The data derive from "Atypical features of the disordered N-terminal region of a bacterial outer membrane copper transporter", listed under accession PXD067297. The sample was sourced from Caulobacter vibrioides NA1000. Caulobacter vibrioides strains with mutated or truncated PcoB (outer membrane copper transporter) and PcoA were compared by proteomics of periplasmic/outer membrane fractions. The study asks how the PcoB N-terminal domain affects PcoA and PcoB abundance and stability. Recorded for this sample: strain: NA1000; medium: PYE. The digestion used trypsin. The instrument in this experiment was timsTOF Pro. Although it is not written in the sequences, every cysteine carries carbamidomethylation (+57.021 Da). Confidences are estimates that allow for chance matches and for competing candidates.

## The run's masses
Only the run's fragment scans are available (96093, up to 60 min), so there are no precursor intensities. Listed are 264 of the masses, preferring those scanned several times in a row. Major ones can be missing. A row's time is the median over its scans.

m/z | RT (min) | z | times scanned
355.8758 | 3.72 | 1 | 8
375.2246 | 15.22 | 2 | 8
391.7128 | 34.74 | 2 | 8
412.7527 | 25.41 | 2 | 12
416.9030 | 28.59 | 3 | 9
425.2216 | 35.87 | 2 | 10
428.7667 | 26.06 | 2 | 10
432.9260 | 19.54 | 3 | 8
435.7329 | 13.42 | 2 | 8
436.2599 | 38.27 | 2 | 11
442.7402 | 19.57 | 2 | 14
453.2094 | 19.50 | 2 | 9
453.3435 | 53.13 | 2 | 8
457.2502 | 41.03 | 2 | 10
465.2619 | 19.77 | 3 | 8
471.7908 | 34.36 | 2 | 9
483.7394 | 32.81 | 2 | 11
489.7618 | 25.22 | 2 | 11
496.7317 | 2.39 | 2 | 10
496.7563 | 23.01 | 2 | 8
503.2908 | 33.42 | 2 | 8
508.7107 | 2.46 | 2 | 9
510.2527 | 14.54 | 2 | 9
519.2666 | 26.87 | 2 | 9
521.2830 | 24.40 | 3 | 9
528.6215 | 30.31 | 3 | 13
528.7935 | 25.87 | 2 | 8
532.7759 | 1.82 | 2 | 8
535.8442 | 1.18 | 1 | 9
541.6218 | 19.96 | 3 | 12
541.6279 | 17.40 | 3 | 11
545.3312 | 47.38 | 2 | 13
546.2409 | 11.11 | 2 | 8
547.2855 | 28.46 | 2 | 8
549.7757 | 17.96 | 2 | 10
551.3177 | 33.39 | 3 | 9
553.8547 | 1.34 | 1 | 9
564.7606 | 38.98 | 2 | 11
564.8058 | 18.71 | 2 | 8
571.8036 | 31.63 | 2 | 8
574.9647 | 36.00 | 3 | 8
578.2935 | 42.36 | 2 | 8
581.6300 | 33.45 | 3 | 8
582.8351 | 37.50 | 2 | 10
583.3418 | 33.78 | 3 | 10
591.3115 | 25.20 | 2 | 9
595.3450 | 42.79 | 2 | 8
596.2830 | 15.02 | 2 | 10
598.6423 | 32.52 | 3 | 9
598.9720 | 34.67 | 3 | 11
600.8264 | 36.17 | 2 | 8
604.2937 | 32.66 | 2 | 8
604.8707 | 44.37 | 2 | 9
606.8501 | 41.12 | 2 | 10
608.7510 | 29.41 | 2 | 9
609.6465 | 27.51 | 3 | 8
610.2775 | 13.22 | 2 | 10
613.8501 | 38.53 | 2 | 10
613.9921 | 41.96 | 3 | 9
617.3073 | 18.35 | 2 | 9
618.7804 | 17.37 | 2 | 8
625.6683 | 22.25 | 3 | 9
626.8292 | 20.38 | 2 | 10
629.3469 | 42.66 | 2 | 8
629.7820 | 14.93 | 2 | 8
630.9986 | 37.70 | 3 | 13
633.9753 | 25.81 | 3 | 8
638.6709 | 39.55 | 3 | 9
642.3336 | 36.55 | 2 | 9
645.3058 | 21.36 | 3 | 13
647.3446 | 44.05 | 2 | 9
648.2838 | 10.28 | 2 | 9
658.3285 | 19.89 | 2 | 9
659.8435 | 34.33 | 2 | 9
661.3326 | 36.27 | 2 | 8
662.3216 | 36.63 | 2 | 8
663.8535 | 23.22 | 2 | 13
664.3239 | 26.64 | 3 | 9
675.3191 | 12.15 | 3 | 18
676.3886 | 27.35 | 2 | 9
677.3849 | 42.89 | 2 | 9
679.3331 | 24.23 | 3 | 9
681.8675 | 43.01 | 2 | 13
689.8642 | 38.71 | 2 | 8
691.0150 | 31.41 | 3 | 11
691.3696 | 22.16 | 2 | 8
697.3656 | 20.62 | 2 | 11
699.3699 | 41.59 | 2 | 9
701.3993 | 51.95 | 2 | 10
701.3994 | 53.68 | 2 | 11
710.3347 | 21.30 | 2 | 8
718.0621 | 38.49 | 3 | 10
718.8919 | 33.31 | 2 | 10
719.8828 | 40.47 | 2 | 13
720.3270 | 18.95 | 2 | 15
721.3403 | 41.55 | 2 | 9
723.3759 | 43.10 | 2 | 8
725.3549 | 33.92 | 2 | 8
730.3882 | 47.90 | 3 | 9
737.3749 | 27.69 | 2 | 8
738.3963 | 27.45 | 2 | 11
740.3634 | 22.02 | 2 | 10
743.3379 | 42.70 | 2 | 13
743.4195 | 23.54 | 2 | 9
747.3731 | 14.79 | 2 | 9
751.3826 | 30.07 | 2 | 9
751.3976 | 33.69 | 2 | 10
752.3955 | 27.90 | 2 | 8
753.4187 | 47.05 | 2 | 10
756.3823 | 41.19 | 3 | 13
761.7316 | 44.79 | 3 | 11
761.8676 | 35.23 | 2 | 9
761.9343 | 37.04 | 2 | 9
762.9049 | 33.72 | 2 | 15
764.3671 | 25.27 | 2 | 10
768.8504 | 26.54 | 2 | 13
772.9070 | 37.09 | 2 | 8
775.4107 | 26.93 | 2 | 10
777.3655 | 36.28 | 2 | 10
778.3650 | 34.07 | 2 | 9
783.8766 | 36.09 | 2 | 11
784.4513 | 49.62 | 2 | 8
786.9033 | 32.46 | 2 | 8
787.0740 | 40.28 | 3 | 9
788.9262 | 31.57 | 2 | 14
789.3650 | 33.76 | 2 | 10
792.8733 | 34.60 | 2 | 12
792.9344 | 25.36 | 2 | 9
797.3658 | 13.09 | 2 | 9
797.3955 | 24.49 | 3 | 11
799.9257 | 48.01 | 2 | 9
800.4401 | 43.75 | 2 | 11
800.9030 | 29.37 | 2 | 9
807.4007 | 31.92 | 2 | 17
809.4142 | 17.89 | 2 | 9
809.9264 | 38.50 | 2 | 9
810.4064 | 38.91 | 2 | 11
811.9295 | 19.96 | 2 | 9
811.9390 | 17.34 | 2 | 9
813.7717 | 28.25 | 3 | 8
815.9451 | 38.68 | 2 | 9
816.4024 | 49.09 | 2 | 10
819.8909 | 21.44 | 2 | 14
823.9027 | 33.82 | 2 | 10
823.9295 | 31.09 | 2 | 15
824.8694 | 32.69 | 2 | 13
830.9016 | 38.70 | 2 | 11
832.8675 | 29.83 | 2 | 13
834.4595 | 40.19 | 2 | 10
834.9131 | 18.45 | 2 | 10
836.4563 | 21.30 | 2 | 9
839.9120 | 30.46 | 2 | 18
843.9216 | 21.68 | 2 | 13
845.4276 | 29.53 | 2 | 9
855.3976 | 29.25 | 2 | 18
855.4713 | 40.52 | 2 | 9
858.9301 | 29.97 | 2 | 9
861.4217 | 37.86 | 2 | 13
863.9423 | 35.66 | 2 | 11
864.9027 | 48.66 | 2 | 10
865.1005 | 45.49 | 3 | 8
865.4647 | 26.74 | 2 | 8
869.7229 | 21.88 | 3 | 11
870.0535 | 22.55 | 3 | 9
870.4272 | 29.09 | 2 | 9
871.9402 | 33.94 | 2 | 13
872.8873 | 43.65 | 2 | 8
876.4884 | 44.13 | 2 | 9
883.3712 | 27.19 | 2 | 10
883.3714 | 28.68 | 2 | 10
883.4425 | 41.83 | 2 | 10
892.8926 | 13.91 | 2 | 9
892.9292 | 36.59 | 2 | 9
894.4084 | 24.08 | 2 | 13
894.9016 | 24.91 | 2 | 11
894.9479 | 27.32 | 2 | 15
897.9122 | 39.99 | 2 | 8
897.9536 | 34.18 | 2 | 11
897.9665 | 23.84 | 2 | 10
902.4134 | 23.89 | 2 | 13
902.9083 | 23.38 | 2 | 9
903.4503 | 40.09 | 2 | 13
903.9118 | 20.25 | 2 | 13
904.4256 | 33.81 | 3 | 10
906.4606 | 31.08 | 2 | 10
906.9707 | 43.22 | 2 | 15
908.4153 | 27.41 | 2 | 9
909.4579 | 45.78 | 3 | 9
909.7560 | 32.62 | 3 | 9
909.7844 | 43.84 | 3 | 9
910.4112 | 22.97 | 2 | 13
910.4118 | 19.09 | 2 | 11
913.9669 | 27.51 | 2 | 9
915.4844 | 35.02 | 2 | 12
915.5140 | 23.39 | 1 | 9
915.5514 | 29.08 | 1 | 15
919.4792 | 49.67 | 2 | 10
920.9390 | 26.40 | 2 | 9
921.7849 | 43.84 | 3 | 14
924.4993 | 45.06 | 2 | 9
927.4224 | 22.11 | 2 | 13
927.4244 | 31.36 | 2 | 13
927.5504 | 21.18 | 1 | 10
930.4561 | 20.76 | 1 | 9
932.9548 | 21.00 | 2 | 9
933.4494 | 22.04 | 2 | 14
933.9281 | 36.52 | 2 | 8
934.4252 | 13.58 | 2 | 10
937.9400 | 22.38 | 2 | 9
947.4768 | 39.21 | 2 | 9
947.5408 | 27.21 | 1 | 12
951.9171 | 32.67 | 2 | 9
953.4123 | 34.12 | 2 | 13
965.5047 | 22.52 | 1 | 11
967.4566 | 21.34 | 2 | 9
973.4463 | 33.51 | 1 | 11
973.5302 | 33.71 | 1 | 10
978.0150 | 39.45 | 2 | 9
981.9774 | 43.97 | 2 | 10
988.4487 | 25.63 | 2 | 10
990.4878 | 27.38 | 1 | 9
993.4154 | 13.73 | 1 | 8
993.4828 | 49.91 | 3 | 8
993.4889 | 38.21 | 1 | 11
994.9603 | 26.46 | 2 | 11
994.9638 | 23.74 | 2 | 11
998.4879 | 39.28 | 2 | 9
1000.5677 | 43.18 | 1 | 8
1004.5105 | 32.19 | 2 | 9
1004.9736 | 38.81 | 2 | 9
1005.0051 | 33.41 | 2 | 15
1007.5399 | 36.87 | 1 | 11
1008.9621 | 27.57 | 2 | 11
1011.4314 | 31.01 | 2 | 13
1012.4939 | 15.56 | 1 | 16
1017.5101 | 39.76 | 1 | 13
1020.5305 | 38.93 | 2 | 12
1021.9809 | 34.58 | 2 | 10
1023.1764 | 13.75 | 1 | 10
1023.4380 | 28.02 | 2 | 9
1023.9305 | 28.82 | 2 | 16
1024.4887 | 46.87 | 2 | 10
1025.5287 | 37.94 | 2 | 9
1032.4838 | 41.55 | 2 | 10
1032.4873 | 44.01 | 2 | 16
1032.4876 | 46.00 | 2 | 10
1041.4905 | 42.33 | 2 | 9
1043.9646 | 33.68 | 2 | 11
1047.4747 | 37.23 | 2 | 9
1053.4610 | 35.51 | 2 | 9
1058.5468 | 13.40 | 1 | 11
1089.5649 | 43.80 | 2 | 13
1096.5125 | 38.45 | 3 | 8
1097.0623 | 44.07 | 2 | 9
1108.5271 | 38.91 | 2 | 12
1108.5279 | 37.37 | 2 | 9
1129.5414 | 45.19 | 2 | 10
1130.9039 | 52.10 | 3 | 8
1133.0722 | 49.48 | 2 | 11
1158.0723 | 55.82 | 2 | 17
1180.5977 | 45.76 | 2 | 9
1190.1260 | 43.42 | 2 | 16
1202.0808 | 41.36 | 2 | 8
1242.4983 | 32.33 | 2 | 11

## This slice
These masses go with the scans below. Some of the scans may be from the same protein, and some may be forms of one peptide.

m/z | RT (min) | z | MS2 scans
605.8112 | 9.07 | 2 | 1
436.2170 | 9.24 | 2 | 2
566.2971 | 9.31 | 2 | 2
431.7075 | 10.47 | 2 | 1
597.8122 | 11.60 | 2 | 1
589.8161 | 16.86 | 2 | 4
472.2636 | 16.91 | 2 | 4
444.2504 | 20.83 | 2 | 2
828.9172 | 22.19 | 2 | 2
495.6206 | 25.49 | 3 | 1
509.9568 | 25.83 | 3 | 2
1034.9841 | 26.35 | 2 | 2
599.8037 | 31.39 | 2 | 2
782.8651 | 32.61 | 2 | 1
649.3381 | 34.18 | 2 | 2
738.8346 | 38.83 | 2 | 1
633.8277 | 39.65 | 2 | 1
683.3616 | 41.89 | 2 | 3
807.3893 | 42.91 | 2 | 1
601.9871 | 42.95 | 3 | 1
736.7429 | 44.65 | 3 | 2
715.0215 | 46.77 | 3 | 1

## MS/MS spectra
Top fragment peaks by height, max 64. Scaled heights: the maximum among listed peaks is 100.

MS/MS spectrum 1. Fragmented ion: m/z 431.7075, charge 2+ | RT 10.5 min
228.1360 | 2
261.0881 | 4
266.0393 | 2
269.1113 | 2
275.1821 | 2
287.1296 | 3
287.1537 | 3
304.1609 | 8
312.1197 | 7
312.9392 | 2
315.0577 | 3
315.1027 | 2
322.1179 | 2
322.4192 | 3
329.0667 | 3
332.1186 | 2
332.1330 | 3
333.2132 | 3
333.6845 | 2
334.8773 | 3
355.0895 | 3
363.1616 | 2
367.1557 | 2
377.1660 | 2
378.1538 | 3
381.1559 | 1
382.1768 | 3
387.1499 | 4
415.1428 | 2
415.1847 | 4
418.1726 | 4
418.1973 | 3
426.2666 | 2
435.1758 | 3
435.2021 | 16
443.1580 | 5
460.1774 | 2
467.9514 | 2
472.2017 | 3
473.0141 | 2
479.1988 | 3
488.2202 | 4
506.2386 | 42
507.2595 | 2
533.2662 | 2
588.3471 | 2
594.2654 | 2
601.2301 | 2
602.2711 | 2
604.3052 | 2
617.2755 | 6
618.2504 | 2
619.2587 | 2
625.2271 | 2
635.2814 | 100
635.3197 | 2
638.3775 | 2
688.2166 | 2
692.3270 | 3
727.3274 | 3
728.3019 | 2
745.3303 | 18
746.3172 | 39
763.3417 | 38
Interpretation: VQEAMER, high
Source protein: Pyridoxal phosphate homeostasis protein (CCNA_03861, A0A0H3CCP0)
Fragment ions: 635.2814 is y5 | 506.2386 is y4 | 746.3172 is y6-NH3 | 763.3417 is y6 | 745.3303 is y6-H2O | 435.2021 is y3 | 304.1609 is y2 | 617.2755 is y5-H2O | 418.1726 is y3-NH3 | 261.0881 is int(ME) | 382.1768 is y6++ | 228.1360 is b2 | 618.2504 is y5-NH3

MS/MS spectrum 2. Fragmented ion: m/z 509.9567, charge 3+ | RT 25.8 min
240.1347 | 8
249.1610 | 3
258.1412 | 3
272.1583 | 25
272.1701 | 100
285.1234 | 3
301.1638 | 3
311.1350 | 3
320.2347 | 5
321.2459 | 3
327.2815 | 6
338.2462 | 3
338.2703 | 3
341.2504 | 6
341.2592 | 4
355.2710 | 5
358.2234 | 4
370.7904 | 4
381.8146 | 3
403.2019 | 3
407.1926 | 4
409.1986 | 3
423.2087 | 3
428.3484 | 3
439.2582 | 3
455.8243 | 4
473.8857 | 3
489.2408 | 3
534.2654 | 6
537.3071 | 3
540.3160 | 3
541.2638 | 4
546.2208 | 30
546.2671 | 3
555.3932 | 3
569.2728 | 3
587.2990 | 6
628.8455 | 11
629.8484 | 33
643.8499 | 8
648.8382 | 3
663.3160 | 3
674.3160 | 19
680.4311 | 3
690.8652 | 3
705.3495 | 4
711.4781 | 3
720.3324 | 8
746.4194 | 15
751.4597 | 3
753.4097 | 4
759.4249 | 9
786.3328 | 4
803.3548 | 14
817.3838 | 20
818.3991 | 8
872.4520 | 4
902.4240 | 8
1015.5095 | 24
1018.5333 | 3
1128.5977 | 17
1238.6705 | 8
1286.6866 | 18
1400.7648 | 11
Interpretation: KLLVEKPGEFDPR, high
Source protein: Fructose-1,6-bisphosphate aldolase (CCNA_03360, A0A0H3CBD8)
Fragment ions: 272.1701 is y2 | 546.2208 is int(PGEFD) | 817.3838 is y7 | 1286.6866 is y11 | 628.8455 is b11++ | 720.3324 is y6 | 1238.6705 is b11-H2O | 643.8499 is y11++ | 534.2654 is y4 | 327.2815 is a3 | 587.2990 is y10++ | 355.2710 is b3 | 338.2462 is b3-NH3 | 663.3160 is y5 | 409.1986 is y7++ | 711.4781 is b6

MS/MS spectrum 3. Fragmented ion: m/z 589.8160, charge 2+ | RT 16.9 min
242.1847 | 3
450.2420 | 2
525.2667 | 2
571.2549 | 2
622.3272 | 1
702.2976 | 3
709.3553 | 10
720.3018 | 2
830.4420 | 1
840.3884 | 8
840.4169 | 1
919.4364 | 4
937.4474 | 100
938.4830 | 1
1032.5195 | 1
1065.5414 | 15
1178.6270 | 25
Interpretation: IKPMSTATMAK, high
Source protein: Fructose-1,6-bisphosphate aldolase (CCNA_03360, A0A0H3CBD8)
Fragment ions: 937.4474 is y9 | 1178.6270 is precursor | 1065.5414 is y10 | 709.3553 is y7 | 840.3884 is y8 | 919.4364 is y9-H2O | 242.1847 is b2 | 450.2420 is y4 | 830.4420 is b8 | 622.3272 is y6 | 1032.5195 is b10

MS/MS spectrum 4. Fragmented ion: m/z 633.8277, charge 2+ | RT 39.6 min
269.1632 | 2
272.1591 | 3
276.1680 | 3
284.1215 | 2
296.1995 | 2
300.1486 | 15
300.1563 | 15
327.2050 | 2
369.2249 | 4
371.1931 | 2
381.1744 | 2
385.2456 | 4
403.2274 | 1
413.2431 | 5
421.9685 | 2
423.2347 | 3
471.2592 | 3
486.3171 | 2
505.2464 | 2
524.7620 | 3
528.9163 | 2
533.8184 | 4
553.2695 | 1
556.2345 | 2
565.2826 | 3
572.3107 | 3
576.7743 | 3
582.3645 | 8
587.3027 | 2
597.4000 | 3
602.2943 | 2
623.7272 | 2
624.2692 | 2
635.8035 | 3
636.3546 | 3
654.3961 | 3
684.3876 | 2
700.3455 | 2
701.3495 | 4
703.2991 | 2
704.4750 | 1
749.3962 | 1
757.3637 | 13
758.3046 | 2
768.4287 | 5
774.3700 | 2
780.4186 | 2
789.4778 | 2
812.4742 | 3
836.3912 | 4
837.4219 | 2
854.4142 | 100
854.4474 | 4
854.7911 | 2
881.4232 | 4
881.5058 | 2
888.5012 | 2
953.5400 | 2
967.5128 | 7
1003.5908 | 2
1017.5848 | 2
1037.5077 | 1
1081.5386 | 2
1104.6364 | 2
Interpretation: ADLIPGGGYFTR, high
Source protein: Methyltransferase (CCNA_01415, A0A0H3C813)
Fragment ions: 854.4142 is y8 | 300.1563 is b3 | 757.3637 is y7 | 967.5128 is y9 | 413.2431 is b4 | 385.2456 is a4 | 836.3912 is y8-H2O | 272.1591 is a3 | 276.1680 is y2 | 423.2347 is y3 | 700.3455 is y6

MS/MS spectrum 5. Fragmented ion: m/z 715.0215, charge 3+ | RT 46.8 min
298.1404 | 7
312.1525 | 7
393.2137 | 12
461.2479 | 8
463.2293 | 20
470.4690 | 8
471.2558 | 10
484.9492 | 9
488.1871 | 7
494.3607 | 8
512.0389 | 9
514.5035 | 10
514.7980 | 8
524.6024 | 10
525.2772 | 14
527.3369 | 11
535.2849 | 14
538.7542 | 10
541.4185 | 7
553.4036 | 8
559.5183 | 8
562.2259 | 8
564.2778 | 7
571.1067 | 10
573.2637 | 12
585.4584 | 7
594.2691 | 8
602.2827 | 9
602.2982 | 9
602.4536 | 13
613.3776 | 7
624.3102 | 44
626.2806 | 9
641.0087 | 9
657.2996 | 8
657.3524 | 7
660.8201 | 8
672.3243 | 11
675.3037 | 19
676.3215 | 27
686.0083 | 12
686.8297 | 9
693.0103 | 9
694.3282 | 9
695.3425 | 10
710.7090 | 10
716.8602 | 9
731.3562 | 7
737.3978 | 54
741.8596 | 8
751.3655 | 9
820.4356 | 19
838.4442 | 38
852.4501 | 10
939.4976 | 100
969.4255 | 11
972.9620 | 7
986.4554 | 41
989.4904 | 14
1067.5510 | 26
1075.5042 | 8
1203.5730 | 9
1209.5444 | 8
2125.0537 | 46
Interpretation: no reliable match
Seems to contain ions of: FDGGQGLIDTAQTTLYWQK (3+), giving 461.2479 is y3 | 562.2259 is b6 | 624.3102 is y4 | 737.3978 is y5 | 838.4442 is y6 | 939.4976 is y7 | 1067.5510 is y8 | 1075.5042 is b11

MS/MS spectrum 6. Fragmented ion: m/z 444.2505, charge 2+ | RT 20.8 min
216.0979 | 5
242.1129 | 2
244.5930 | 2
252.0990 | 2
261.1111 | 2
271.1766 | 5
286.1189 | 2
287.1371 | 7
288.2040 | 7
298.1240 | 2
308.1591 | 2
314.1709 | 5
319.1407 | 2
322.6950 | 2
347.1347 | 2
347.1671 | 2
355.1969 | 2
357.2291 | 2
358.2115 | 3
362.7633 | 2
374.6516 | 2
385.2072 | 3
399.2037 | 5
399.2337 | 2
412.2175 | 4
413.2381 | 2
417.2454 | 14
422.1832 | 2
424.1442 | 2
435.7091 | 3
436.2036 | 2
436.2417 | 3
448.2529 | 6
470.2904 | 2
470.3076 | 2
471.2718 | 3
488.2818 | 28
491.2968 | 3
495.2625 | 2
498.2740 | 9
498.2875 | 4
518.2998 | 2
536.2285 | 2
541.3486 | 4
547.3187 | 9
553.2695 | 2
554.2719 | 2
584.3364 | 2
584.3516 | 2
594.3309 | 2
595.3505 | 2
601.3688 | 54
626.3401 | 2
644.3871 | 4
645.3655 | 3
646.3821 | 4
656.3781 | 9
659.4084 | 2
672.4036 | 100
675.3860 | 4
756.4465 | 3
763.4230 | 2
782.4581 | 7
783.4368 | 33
Interpretation: SQALAEIR, high
Source protein: Pyridoxal phosphate homeostasis protein (CCNA_03861, A0A0H3CCP0)
Fragment ions: 672.4036 is y6 | 601.3688 is y5 | 783.4368 is y7-NH3 | 488.2818 is y4 | 417.2454 is y3 | 288.2040 is y2 | 782.4581 is y7-H2O | 287.1371 is b3 | 216.0979 is b2 | 314.1709 is int(LAE) | 271.1766 is y2-NH3 | 385.2072 is int(ALAE) | 399.2337 is y3-H2O | 584.3364 is y5-NH3

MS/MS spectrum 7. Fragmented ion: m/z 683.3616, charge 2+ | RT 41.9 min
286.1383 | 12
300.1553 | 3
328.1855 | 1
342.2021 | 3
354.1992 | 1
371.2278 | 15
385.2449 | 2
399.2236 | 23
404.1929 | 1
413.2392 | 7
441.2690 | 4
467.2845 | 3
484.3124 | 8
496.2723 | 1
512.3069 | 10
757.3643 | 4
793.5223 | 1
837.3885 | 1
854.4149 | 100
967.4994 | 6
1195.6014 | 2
Compared with scan 4, this peptide measures about 99.07 Da heavier. The peaks in common include scan 4's y7, y8 and y9. Shifted by that mass: scan 4's b3 to 399.2236 (b4 here), b4 to 512.3069 (b5 here).
Interpretation: VADLIPGGGYFTR, fairly high
Source protein: Methyltransferase (CCNA_01415, A0A0H3C813)
Fragment ions: 854.4149 is y8 | 399.2236 is b4 | 371.2278 is a4 | 286.1383 is b3 | 512.3069 is b5 | 484.3124 is a5 | 413.2392 is int(ADLI) | 967.4994 is y9 | 757.3643 is y7 | 342.2021 is int(DLI) | 300.1553 is int(ADL) | 1195.6014 is y11 | 837.3885 is y8-NH3

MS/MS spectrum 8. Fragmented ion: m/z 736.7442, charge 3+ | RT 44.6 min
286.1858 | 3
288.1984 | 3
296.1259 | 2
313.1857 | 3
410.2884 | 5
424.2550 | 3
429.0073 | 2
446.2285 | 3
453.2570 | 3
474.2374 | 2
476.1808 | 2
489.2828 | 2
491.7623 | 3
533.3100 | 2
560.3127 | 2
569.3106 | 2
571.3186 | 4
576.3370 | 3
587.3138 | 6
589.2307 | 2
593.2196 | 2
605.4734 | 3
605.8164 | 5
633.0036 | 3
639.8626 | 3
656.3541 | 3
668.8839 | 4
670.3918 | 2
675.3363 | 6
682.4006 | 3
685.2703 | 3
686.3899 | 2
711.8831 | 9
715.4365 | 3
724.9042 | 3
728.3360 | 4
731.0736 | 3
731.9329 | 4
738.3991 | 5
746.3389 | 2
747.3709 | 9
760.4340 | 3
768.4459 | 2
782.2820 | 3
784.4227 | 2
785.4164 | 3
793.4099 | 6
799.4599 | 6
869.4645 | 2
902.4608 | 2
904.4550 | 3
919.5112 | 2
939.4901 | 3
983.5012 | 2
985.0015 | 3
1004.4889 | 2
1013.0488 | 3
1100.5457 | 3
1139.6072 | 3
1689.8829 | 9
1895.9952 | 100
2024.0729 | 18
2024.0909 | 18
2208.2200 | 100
Interpretation: ALKPGGVYLVLDHVADAGSGLR, high
Source protein: Methyltransferase (CCNA_01415, A0A0H3C813)
Fragment ions: 2208.2200 is precursor | 1895.9952 is y19 | 2024.0909 is y20 | 711.8831 is y14++ | 587.3138 is int(PGGVYL) | 675.3363 is y7 | 793.4099 is y15++ | 605.8164 is y12++ | 731.9329 is b14++ | 731.0736 is precursor-NH3+++ | 682.4006 is b13++ | 491.7623 is y10++ | 939.4901 is y19-H2O++ | 288.1984 is y2 | 768.4459 is b8-H2O | 784.4227 is y15-H2O++ | 560.3127 is y6 | 489.2828 is y5 | 474.2374 is int(PGGVY)

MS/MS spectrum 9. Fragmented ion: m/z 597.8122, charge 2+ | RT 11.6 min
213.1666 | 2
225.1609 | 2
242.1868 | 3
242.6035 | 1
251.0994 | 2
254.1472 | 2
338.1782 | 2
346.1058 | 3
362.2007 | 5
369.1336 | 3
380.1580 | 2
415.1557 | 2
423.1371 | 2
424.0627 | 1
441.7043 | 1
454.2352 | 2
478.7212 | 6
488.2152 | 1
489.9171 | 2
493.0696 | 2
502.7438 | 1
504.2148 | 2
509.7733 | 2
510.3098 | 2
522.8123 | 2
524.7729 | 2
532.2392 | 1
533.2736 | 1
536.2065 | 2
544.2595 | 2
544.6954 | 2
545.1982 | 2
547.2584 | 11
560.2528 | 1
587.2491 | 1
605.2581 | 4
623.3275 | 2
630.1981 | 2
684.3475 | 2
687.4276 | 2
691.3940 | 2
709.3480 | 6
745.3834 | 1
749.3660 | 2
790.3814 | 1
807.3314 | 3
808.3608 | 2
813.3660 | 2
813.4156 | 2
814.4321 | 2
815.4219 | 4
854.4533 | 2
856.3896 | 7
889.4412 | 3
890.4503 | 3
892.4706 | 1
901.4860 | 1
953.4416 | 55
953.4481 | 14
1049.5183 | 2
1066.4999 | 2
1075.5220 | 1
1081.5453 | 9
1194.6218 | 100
Compared with scan 3, the neutral mass is about 15.99 Da heavier. The peaks in common include scan 3's b2 and y7. Shifted by that mass: scan 3's y8 to 856.3896, y9 to 953.4416, y10 to 1081.5453.
Interpretation: IKPM[Oxidation]STATMAK, fairly high
Source protein: Fructose-1,6-bisphosphate aldolase (CCNA_03360, A0A0H3CBD8)
Fragment ions: 1194.6218 is precursor | 953.4416 is y9 | 1081.5453 is y10 | 856.3896 is y8 | 709.3480 is y7 | 605.2581 is int(PM[Oxidation]STAT) | 242.1868 is b2 | 889.4412 is y9-CH4SO | 890.4503 is y9-CH4SO isotope | 504.2148 is int(PM[Oxidation]STA) | 225.1609 is b2-NH3 | 745.3834 is b7

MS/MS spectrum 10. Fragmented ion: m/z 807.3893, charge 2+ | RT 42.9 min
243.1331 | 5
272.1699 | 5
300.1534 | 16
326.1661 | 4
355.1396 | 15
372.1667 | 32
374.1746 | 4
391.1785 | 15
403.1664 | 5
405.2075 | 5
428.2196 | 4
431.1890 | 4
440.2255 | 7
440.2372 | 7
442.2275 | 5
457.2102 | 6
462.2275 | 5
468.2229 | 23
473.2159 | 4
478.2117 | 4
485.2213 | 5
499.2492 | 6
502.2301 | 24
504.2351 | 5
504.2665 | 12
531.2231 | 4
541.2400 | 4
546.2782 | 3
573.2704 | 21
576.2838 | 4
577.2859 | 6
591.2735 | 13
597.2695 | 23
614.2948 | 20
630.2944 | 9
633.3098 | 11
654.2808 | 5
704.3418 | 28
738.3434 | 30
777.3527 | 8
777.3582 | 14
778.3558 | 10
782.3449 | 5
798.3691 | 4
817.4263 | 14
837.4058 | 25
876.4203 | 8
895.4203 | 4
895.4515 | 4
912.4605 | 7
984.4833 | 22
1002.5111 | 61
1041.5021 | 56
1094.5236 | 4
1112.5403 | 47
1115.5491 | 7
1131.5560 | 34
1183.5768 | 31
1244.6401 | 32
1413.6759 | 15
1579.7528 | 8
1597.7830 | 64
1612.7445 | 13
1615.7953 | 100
Interpretation: AEVMAAGFVFEGETR, high
Source protein: Methyltransferase (CCNA_01415, A0A0H3C813)
Fragment ions: 1041.5021 is y9 | 1112.5403 is y10 | 1183.5768 is y11 | 738.3434 is y6 | 837.4058 is y7 | 502.2301 is b5 | 984.4833 is y8 | 573.2704 is b6 | 300.1534 is b3 | 1413.6759 is y13 | 777.3582 is b8 | 591.2735 is y5 | 778.3558 is b8 isotope | 630.2944 is b7 | 876.4203 is b9 | 462.2275 is y4 | 405.2075 is y3 | 798.3691 is precursor-H2O++ | 431.1890 is b4 | 1094.5236 is y10-H2O

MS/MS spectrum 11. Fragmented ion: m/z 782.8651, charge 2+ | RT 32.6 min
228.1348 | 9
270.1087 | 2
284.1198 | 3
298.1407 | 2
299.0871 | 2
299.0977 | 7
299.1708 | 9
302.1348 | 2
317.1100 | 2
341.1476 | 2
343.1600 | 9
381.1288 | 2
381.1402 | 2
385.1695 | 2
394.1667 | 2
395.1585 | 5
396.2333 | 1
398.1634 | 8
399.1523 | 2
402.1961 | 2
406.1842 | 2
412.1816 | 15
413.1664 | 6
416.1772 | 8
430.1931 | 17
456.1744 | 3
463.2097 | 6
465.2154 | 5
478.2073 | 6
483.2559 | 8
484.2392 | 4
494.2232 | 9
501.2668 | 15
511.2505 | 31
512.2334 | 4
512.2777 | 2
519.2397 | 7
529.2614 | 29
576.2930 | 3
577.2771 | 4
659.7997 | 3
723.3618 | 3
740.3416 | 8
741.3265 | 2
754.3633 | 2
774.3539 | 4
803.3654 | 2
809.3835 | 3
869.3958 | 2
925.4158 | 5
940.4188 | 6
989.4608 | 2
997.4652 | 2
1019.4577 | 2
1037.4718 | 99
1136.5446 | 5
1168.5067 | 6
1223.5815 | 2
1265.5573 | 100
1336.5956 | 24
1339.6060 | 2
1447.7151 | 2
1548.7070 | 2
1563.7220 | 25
Interpretation: AGVAPGDADSFIGACR selected as M+1, high
Source protein: Pyridoxal phosphate homeostasis protein (CCNA_03861, A0A0H3CCP0)
Fragment ions: 1265.5573 is y12 | 1563.7220 is precursor | 1336.5956 is y13 | 228.1348 is b3 | 299.1708 is b4 | 463.2097 is y4 | 1168.5067 is y11 | 925.4158 is y8 | 576.2930 is y5 | 723.3618 is y6 | 456.1744 is int(PGDAD) | 659.7997 is y13-H2O++ | 341.1476 is int(APGD) | 270.1087 is int(PGD) | 406.1842 is y3

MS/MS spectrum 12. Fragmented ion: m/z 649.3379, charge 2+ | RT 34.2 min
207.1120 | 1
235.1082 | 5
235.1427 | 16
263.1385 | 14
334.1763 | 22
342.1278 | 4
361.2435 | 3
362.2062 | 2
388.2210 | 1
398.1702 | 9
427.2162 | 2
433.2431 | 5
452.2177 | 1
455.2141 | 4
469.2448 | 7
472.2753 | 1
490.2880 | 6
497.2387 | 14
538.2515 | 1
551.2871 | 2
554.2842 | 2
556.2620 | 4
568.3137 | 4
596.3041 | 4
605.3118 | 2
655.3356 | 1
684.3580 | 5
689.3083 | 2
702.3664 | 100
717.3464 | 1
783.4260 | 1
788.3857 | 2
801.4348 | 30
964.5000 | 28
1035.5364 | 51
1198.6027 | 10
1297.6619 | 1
Interpretation: VYAYVPDELTK, high
Source protein: Methyltransferase (CCNA_01415, A0A0H3C813)
Fragment ions: 702.3664 is y6 | 1035.5364 is y9 | 801.4348 is y7 | 964.5000 is y8 | 334.1763 is b3 | 235.1427 is a2 | 497.2387 is b4 | 263.1385 is b2 | 1198.6027 is y10 | 398.1702 is int(YAY) | 469.2448 is a4 | 490.2880 is y4 | 684.3580 is y6-H2O | 235.1082 is int(YA) | 455.2141 is int(PDEL) | 556.2620 is int(PDELT) | 596.3041 is b5 | 568.3137 is a5 | 342.1278 is int(PDE) | 361.2435 is y3 | 605.3118 is y5 | 207.1120 is int(YA-CO) | 472.2753 is y4-H2O | 1297.6619 is precursor | 783.4260 is y7-H2O

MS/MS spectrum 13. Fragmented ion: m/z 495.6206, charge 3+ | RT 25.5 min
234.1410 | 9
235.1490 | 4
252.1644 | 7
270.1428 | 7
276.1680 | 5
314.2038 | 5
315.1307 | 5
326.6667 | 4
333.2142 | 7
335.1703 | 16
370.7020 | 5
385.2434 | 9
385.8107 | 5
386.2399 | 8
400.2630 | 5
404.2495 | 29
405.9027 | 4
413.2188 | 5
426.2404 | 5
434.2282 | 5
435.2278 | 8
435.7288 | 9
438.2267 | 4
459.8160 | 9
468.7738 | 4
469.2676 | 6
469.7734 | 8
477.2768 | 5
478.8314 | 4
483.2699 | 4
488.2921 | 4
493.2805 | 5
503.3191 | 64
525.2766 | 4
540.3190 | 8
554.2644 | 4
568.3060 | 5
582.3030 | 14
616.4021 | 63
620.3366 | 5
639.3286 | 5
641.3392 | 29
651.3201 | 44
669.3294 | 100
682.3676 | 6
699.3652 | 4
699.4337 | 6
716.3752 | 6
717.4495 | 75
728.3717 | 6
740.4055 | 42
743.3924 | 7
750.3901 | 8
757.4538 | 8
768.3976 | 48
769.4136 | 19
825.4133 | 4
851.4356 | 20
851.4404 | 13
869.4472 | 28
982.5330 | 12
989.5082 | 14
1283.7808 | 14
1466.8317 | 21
Interpretation: AERPAGSVTLVAVSK, high
Source protein: Pyridoxal phosphate homeostasis protein (CCNA_03861, A0A0H3CCP0)
Fragment ions: 669.3294 is b7 | 717.4495 is y7 | 503.3191 is y5 | 616.4021 is y6 | 768.3976 is b8 | 651.3201 is b7-H2O | 740.4055 is a8 | 641.3392 is a7 | 404.2495 is y4 | 869.4472 is b9 | 851.4356 is b9-H2O | 335.1703 is b7++ | 582.3030 is b6 | 982.5330 is b10 | 234.1410 is y2 | 385.2434 is int(TLVA) | 435.2278 is b9++ | 750.3901 is b8-H2O | 386.2399 is y4-H2O | 252.1644 is y5++ | 333.2142 is y3 | 699.4337 is y7-H2O | 568.3060 is b12-NH3++ | 525.2766 is b5

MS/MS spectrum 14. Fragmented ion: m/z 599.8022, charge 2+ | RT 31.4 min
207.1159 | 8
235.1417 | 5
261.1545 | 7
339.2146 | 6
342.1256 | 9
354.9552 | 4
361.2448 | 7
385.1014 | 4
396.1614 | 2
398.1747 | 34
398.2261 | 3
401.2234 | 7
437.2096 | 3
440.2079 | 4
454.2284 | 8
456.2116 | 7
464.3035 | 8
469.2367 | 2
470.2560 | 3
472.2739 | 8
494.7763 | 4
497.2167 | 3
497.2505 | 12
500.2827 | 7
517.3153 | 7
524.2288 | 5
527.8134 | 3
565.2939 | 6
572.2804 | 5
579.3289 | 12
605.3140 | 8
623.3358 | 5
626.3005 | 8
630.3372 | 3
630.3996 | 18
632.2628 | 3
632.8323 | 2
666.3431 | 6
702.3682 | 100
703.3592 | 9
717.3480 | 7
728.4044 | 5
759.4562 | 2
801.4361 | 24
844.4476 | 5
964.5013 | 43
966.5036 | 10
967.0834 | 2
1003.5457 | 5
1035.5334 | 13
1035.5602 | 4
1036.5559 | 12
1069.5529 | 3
Compared with scan 12, this peptide measures about 99.07 Da lighter. Recurring here: scan 12's y3, y5, y6, y7, y8 and y9. Shifted by that mass: scan 12's b4 to 398.1747 (b3 here).
Interpretation: YAYVPDELTK, high
Source protein: Methyltransferase (CCNA_01415, A0A0H3C813)
Fragment ions: 702.3682 is y6 | 964.5013 is y8 | 398.1747 is b3 | 801.4361 is y7 | 1035.5334 is y9 | 605.3140 is y5 | 207.1159 is a2 | 472.2739 is y4-H2O | 401.2234 is y7++ | 361.2448 is y3

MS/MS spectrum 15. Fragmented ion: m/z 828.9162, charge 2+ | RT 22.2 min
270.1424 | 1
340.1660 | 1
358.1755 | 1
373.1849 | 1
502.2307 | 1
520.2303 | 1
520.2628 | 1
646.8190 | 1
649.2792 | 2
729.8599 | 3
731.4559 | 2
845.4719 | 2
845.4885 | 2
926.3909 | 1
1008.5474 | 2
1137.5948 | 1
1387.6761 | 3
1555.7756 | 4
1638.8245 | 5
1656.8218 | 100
Interpretation: TPASYEYNVEVTRK, high
Source protein: Fructose-1,6-bisphosphate aldolase (CCNA_03360, A0A0H3CBD8)
Fragment ions: 1656.8218 is precursor | 1555.7756 is y13 | 1387.6761 is y11 | 729.8599 is y12++ | 1008.5474 is y8 | 845.4885 is y7 | 649.2792 is b6 | 502.2307 is b5-H2O | 520.2303 is b5 | 270.1424 is b3 | 926.3909 is b8 | 1137.5948 is y9

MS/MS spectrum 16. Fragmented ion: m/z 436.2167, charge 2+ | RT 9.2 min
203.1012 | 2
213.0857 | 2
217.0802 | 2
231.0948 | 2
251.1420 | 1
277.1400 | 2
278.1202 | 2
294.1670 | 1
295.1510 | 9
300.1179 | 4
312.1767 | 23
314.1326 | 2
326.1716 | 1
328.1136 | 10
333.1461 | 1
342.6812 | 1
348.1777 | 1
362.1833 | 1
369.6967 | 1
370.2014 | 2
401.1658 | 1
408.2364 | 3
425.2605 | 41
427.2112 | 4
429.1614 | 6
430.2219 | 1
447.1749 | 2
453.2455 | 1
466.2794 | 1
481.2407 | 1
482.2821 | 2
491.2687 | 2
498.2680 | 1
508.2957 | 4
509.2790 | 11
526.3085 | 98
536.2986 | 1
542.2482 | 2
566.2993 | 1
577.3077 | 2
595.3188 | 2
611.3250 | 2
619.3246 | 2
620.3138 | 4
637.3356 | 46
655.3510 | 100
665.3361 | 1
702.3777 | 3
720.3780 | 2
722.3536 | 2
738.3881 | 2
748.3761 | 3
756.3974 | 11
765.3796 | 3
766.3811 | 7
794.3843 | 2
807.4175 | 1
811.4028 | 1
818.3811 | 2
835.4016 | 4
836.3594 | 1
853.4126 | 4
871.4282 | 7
Interpretation: DTETLHR, high
Source protein: Methyltransferase (CCNA_01415, A0A0H3C813)
Fragment ions: 655.3510 is y5 | 526.3085 is y4 | 637.3356 is y5-H2O | 425.2605 is y3 | 312.1767 is y2 | 756.3974 is y6 | 509.2790 is y4-NH3 | 328.1136 is b3-H2O | 295.1510 is y2-NH3 | 871.4282 is precursor | 429.1614 is b4-H2O | 427.2112 is precursor-H2O++ | 508.2957 is y4-H2O | 408.2364 is y3-NH3 | 231.0948 is int(TE) | 213.0857 is int(TE-H2O) | 447.1749 is b4 | 542.2482 is b5-H2O | 217.0802 is b2 | 738.3881 is y6-H2O | 203.1012 is int(TE-CO) | 481.2407 is int(ETLH) | 294.1670 is y2-H2O | 369.6967 is y6-H2O++

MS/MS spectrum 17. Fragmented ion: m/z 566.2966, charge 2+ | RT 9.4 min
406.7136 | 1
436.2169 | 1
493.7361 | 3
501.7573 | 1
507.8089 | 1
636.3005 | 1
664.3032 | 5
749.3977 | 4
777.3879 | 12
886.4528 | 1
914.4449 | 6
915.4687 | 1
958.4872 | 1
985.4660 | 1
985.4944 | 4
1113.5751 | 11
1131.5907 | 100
Interpretation: RYASGELHAK, high
Source protein: Fructose-1,6-bisphosphate aldolase (CCNA_03360, A0A0H3CBD8)
Fragment ions: 1131.5907 is precursor | 777.3879 is b7 | 914.4449 is b8 | 664.3032 is b6 | 406.7136 is y8++ | 886.4528 is a8

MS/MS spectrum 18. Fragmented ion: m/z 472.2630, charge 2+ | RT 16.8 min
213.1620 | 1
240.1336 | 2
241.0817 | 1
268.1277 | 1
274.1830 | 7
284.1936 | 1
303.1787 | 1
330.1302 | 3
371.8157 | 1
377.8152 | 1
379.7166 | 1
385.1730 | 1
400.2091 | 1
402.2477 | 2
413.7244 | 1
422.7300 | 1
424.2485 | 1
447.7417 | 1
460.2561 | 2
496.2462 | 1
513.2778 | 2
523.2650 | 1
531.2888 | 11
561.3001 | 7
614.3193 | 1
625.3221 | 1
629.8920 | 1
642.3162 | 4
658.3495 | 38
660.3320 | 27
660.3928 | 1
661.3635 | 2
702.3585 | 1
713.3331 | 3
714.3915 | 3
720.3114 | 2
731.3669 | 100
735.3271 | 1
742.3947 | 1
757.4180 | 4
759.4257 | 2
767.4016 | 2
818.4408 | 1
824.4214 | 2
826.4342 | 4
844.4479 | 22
Interpretation: VLAEEVQR, high
Source protein: Pyridoxal phosphate homeostasis protein (CCNA_03861, A0A0H3CCP0)
Fragment ions: 731.3669 is y6 | 660.3320 is y5 | 844.4479 is y7 | 531.2888 is y4 | 642.3162 is y5-H2O | 826.4342 is y7-H2O | 330.1302 is int(AEE) | 513.2778 is y4-H2O | 402.2477 is y3 | 413.7244 is y7-H2O++ | 213.1620 is b2 | 284.1936 is b3 | 303.1787 is y2 | 422.7300 is y7++

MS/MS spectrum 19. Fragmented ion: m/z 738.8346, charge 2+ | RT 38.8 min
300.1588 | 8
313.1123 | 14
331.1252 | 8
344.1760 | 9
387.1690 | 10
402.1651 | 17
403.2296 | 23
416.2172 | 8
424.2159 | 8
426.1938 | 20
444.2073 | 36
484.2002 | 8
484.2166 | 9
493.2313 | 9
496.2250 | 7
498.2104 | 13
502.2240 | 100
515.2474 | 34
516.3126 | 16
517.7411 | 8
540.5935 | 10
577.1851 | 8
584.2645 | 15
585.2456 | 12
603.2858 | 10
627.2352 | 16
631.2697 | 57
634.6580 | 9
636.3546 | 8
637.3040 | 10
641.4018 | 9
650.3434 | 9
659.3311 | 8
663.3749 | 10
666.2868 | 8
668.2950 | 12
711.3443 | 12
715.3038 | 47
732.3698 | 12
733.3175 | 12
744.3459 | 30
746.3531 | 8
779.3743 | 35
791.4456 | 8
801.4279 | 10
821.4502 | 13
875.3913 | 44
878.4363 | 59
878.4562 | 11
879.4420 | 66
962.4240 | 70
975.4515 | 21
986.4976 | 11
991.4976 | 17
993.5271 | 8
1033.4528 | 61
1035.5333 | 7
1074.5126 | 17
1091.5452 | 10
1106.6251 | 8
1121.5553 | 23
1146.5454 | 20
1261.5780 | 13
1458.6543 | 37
Interpretation: NTDLASMLEPDDR, high
Source protein: DNA (cytosine-5-)-methyltransferase (CCNA_03741, A0A0H3CFS9)
Fragment ions: 502.2240 is y4 | 962.4240 is y8 | 1033.4528 is y9 | 631.2697 is y5 | 715.3038 is b7-H2O | 875.3913 is y7 | 444.2073 is b4 | 515.2474 is b5 | 744.3459 is y6 | 975.4515 is b9 | 1146.5454 is y10 | 426.1938 is b4-H2O | 584.2645 is b6-H2O | 313.1123 is b3-H2O | 1261.5780 is y11 | 498.2104 is b5-NH3 | 733.3175 is b7 | 585.2456 is b6-NH3 | 387.1690 is y3-H2O | 484.2166 is y4-H2O | 331.1252 is b3
Another precursor seems to contribute: LGEHNIDVLEGNEQFINAAK (3+), giving 403.2296 is y4 | 516.3126 is y5 | 791.4456 is y7 | 878.4363 is b8 | 1091.5452 is y10

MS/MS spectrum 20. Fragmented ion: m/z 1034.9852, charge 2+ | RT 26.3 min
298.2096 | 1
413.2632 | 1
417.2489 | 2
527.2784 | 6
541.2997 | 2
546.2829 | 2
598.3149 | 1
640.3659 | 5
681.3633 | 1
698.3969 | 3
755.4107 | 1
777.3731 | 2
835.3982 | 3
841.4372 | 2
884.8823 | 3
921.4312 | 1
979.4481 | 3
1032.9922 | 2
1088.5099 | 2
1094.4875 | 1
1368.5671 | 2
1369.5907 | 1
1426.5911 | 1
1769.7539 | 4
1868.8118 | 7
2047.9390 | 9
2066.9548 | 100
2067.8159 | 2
Interpretation: LGLGADWACAFANDFDPVK selected as M+2, very low or LGLGADWACAFAN[Deamidated]DFDPVK selected as M+1, very low
Source protein: DNA (cytosine-5-)-methyltransferase (CCNA_03741, A0A0H3CFS9), if the peptide is right
Fragment ions, taking the likeliest candidate: 2066.9548 is precursor | 527.2784 is b6

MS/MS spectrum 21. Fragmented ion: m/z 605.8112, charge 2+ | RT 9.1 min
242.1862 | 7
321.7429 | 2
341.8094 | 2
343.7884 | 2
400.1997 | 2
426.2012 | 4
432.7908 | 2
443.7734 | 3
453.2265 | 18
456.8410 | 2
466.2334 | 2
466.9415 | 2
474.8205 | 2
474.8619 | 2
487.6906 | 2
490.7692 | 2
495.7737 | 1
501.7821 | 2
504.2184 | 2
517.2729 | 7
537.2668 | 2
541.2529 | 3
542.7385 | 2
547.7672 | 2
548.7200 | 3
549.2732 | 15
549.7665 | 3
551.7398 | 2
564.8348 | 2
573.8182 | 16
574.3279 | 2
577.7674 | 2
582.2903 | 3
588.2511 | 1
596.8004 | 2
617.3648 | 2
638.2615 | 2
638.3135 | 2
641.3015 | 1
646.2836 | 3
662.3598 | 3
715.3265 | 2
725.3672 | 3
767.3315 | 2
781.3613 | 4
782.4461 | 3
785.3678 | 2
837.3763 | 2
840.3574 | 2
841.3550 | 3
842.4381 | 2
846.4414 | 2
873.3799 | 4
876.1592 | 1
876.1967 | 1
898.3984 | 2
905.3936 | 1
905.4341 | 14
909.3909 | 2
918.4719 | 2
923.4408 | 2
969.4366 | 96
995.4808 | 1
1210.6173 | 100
Interpretation: IKPM[Oxidation]STATM[Oxidation]AK, high
Source protein: Fructose-1,6-bisphosphate aldolase (CCNA_03360, A0A0H3CBD8)
Fragment ions: 1210.6173 is precursor | 969.4366 is y9 | 549.2732 is y10++ | 905.4341 is y9-CH4SO | 242.1862 is b2 | 517.2729 is y10-CH4SO++ | 596.8004 is precursor-H2O++ | 537.2668 is y5 | 638.3135 is y6 | 846.4414 is b8 | 466.2334 is y4

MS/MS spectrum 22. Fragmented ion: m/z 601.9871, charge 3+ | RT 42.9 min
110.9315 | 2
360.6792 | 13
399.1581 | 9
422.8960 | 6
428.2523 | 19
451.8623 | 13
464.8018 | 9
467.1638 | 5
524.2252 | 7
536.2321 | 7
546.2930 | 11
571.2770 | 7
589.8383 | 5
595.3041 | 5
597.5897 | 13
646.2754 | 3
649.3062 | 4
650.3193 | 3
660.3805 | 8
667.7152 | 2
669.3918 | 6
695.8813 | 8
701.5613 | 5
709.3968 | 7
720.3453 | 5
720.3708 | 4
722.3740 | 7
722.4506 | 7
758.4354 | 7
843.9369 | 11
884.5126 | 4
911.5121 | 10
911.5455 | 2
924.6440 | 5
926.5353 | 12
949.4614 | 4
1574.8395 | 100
Interpretation: TQPWDHIAPVLDVGQK, fairly high
Source protein: Pyridoxal phosphate homeostasis protein (CCNA_03861, A0A0H3CCP0)
Fragment ions: 1574.8395 is y14 | 428.2523 is y8++ | 926.5353 is y9 | 546.2930 is y5 | 758.4354 is y7 | 720.3453 is int(PWDHIA) | 949.4614 is b8

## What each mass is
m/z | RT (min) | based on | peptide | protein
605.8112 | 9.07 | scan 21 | IKPM[Oxidation]STATM[Oxidation]AK | Fructose-1,6-bisphosphate aldolase (A0A0H3CBD8)
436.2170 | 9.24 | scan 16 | DTETLHR | Methyltransferase (A0A0H3C813)
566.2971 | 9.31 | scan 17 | RYASGELHAK | Fructose-1,6-bisphosphate aldolase (A0A0H3CBD8)
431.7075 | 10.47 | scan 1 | VQEAMER | Pyridoxal phosphate homeostasis protein (A0A0H3CCP0)
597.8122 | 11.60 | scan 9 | IKPM[Oxidation]STATMAK | Fructose-1,6-bisphosphate aldolase (A0A0H3CBD8)
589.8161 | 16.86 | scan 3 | IKPMSTATMAK | Fructose-1,6-bisphosphate aldolase (A0A0H3CBD8)
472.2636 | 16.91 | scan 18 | VLAEEVQR | Pyridoxal phosphate homeostasis protein (A0A0H3CCP0)
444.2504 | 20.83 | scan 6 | SQALAEIR | Pyridoxal phosphate homeostasis protein (A0A0H3CCP0)
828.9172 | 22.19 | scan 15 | TPASYEYNVEVTRK | Fructose-1,6-bisphosphate aldolase (A0A0H3CBD8)
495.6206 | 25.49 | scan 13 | AERPAGSVTLVAVSK | Pyridoxal phosphate homeostasis protein (A0A0H3CCP0)
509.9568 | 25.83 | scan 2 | KLLVEKPGEFDPR | Fructose-1,6-bisphosphate aldolase (A0A0H3CBD8)
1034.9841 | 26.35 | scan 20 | LGLGADWACAFANDFDPVK selected as M+2 (only a guess) | DNA (cytosine-5-)-methyltransferase (A0A0H3CFS9), if the peptide is right
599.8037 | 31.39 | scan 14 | YAYVPDELTK | Methyltransferase (A0A0H3C813)
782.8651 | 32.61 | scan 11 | AGVAPGDADSFIGACR selected as M+1 | Pyridoxal phosphate homeostasis protein (A0A0H3CCP0)
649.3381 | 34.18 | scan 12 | VYAYVPDELTK | Methyltransferase (A0A0H3C813)
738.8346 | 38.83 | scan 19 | NTDLASMLEPDDR | DNA (cytosine-5-)-methyltransferase (A0A0H3CFS9)
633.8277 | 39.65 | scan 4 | ADLIPGGGYFTR | Methyltransferase (A0A0H3C813)
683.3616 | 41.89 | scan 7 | VADLIPGGGYFTR | Methyltransferase (A0A0H3C813)
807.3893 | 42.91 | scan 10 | AEVMAAGFVFEGETR | Methyltransferase (A0A0H3C813)
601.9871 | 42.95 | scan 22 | TQPWDHIAPVLDVGQK | Pyridoxal phosphate homeostasis protein (A0A0H3CCP0)
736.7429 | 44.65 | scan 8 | ALKPGGVYLVLDHVADAGSGLR | Methyltransferase (A0A0H3C813)
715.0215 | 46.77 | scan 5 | unknown | -

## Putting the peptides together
- Scans 1, 6, 11, 13, 18 and 22: 6 peptides of Pyridoxal phosphate homeostasis protein (CCNA_03861, A0A0H3CCP0). These scans cover residues 2-9, 19-49, 56-62, 104-111 and 131-146 of its 217 residues.
- Scans 2, 3, 9, 15, 17 and 21: 4 peptides of Fructose-1,6-bisphosphate aldolase (CCNA_03360, A0A0H3CBD8). These scans cover residues 114-127, 290-302 and 332-352 of its 363 residues.
- Scans 4, 7, 8, 10, 12, 14 and 16: 7 peptides of Methyltransferase (CCNA_01415, A0A0H3C813). These scans cover residues 79-91, 103-113, 181-209 and 217-231 of its 265 residues.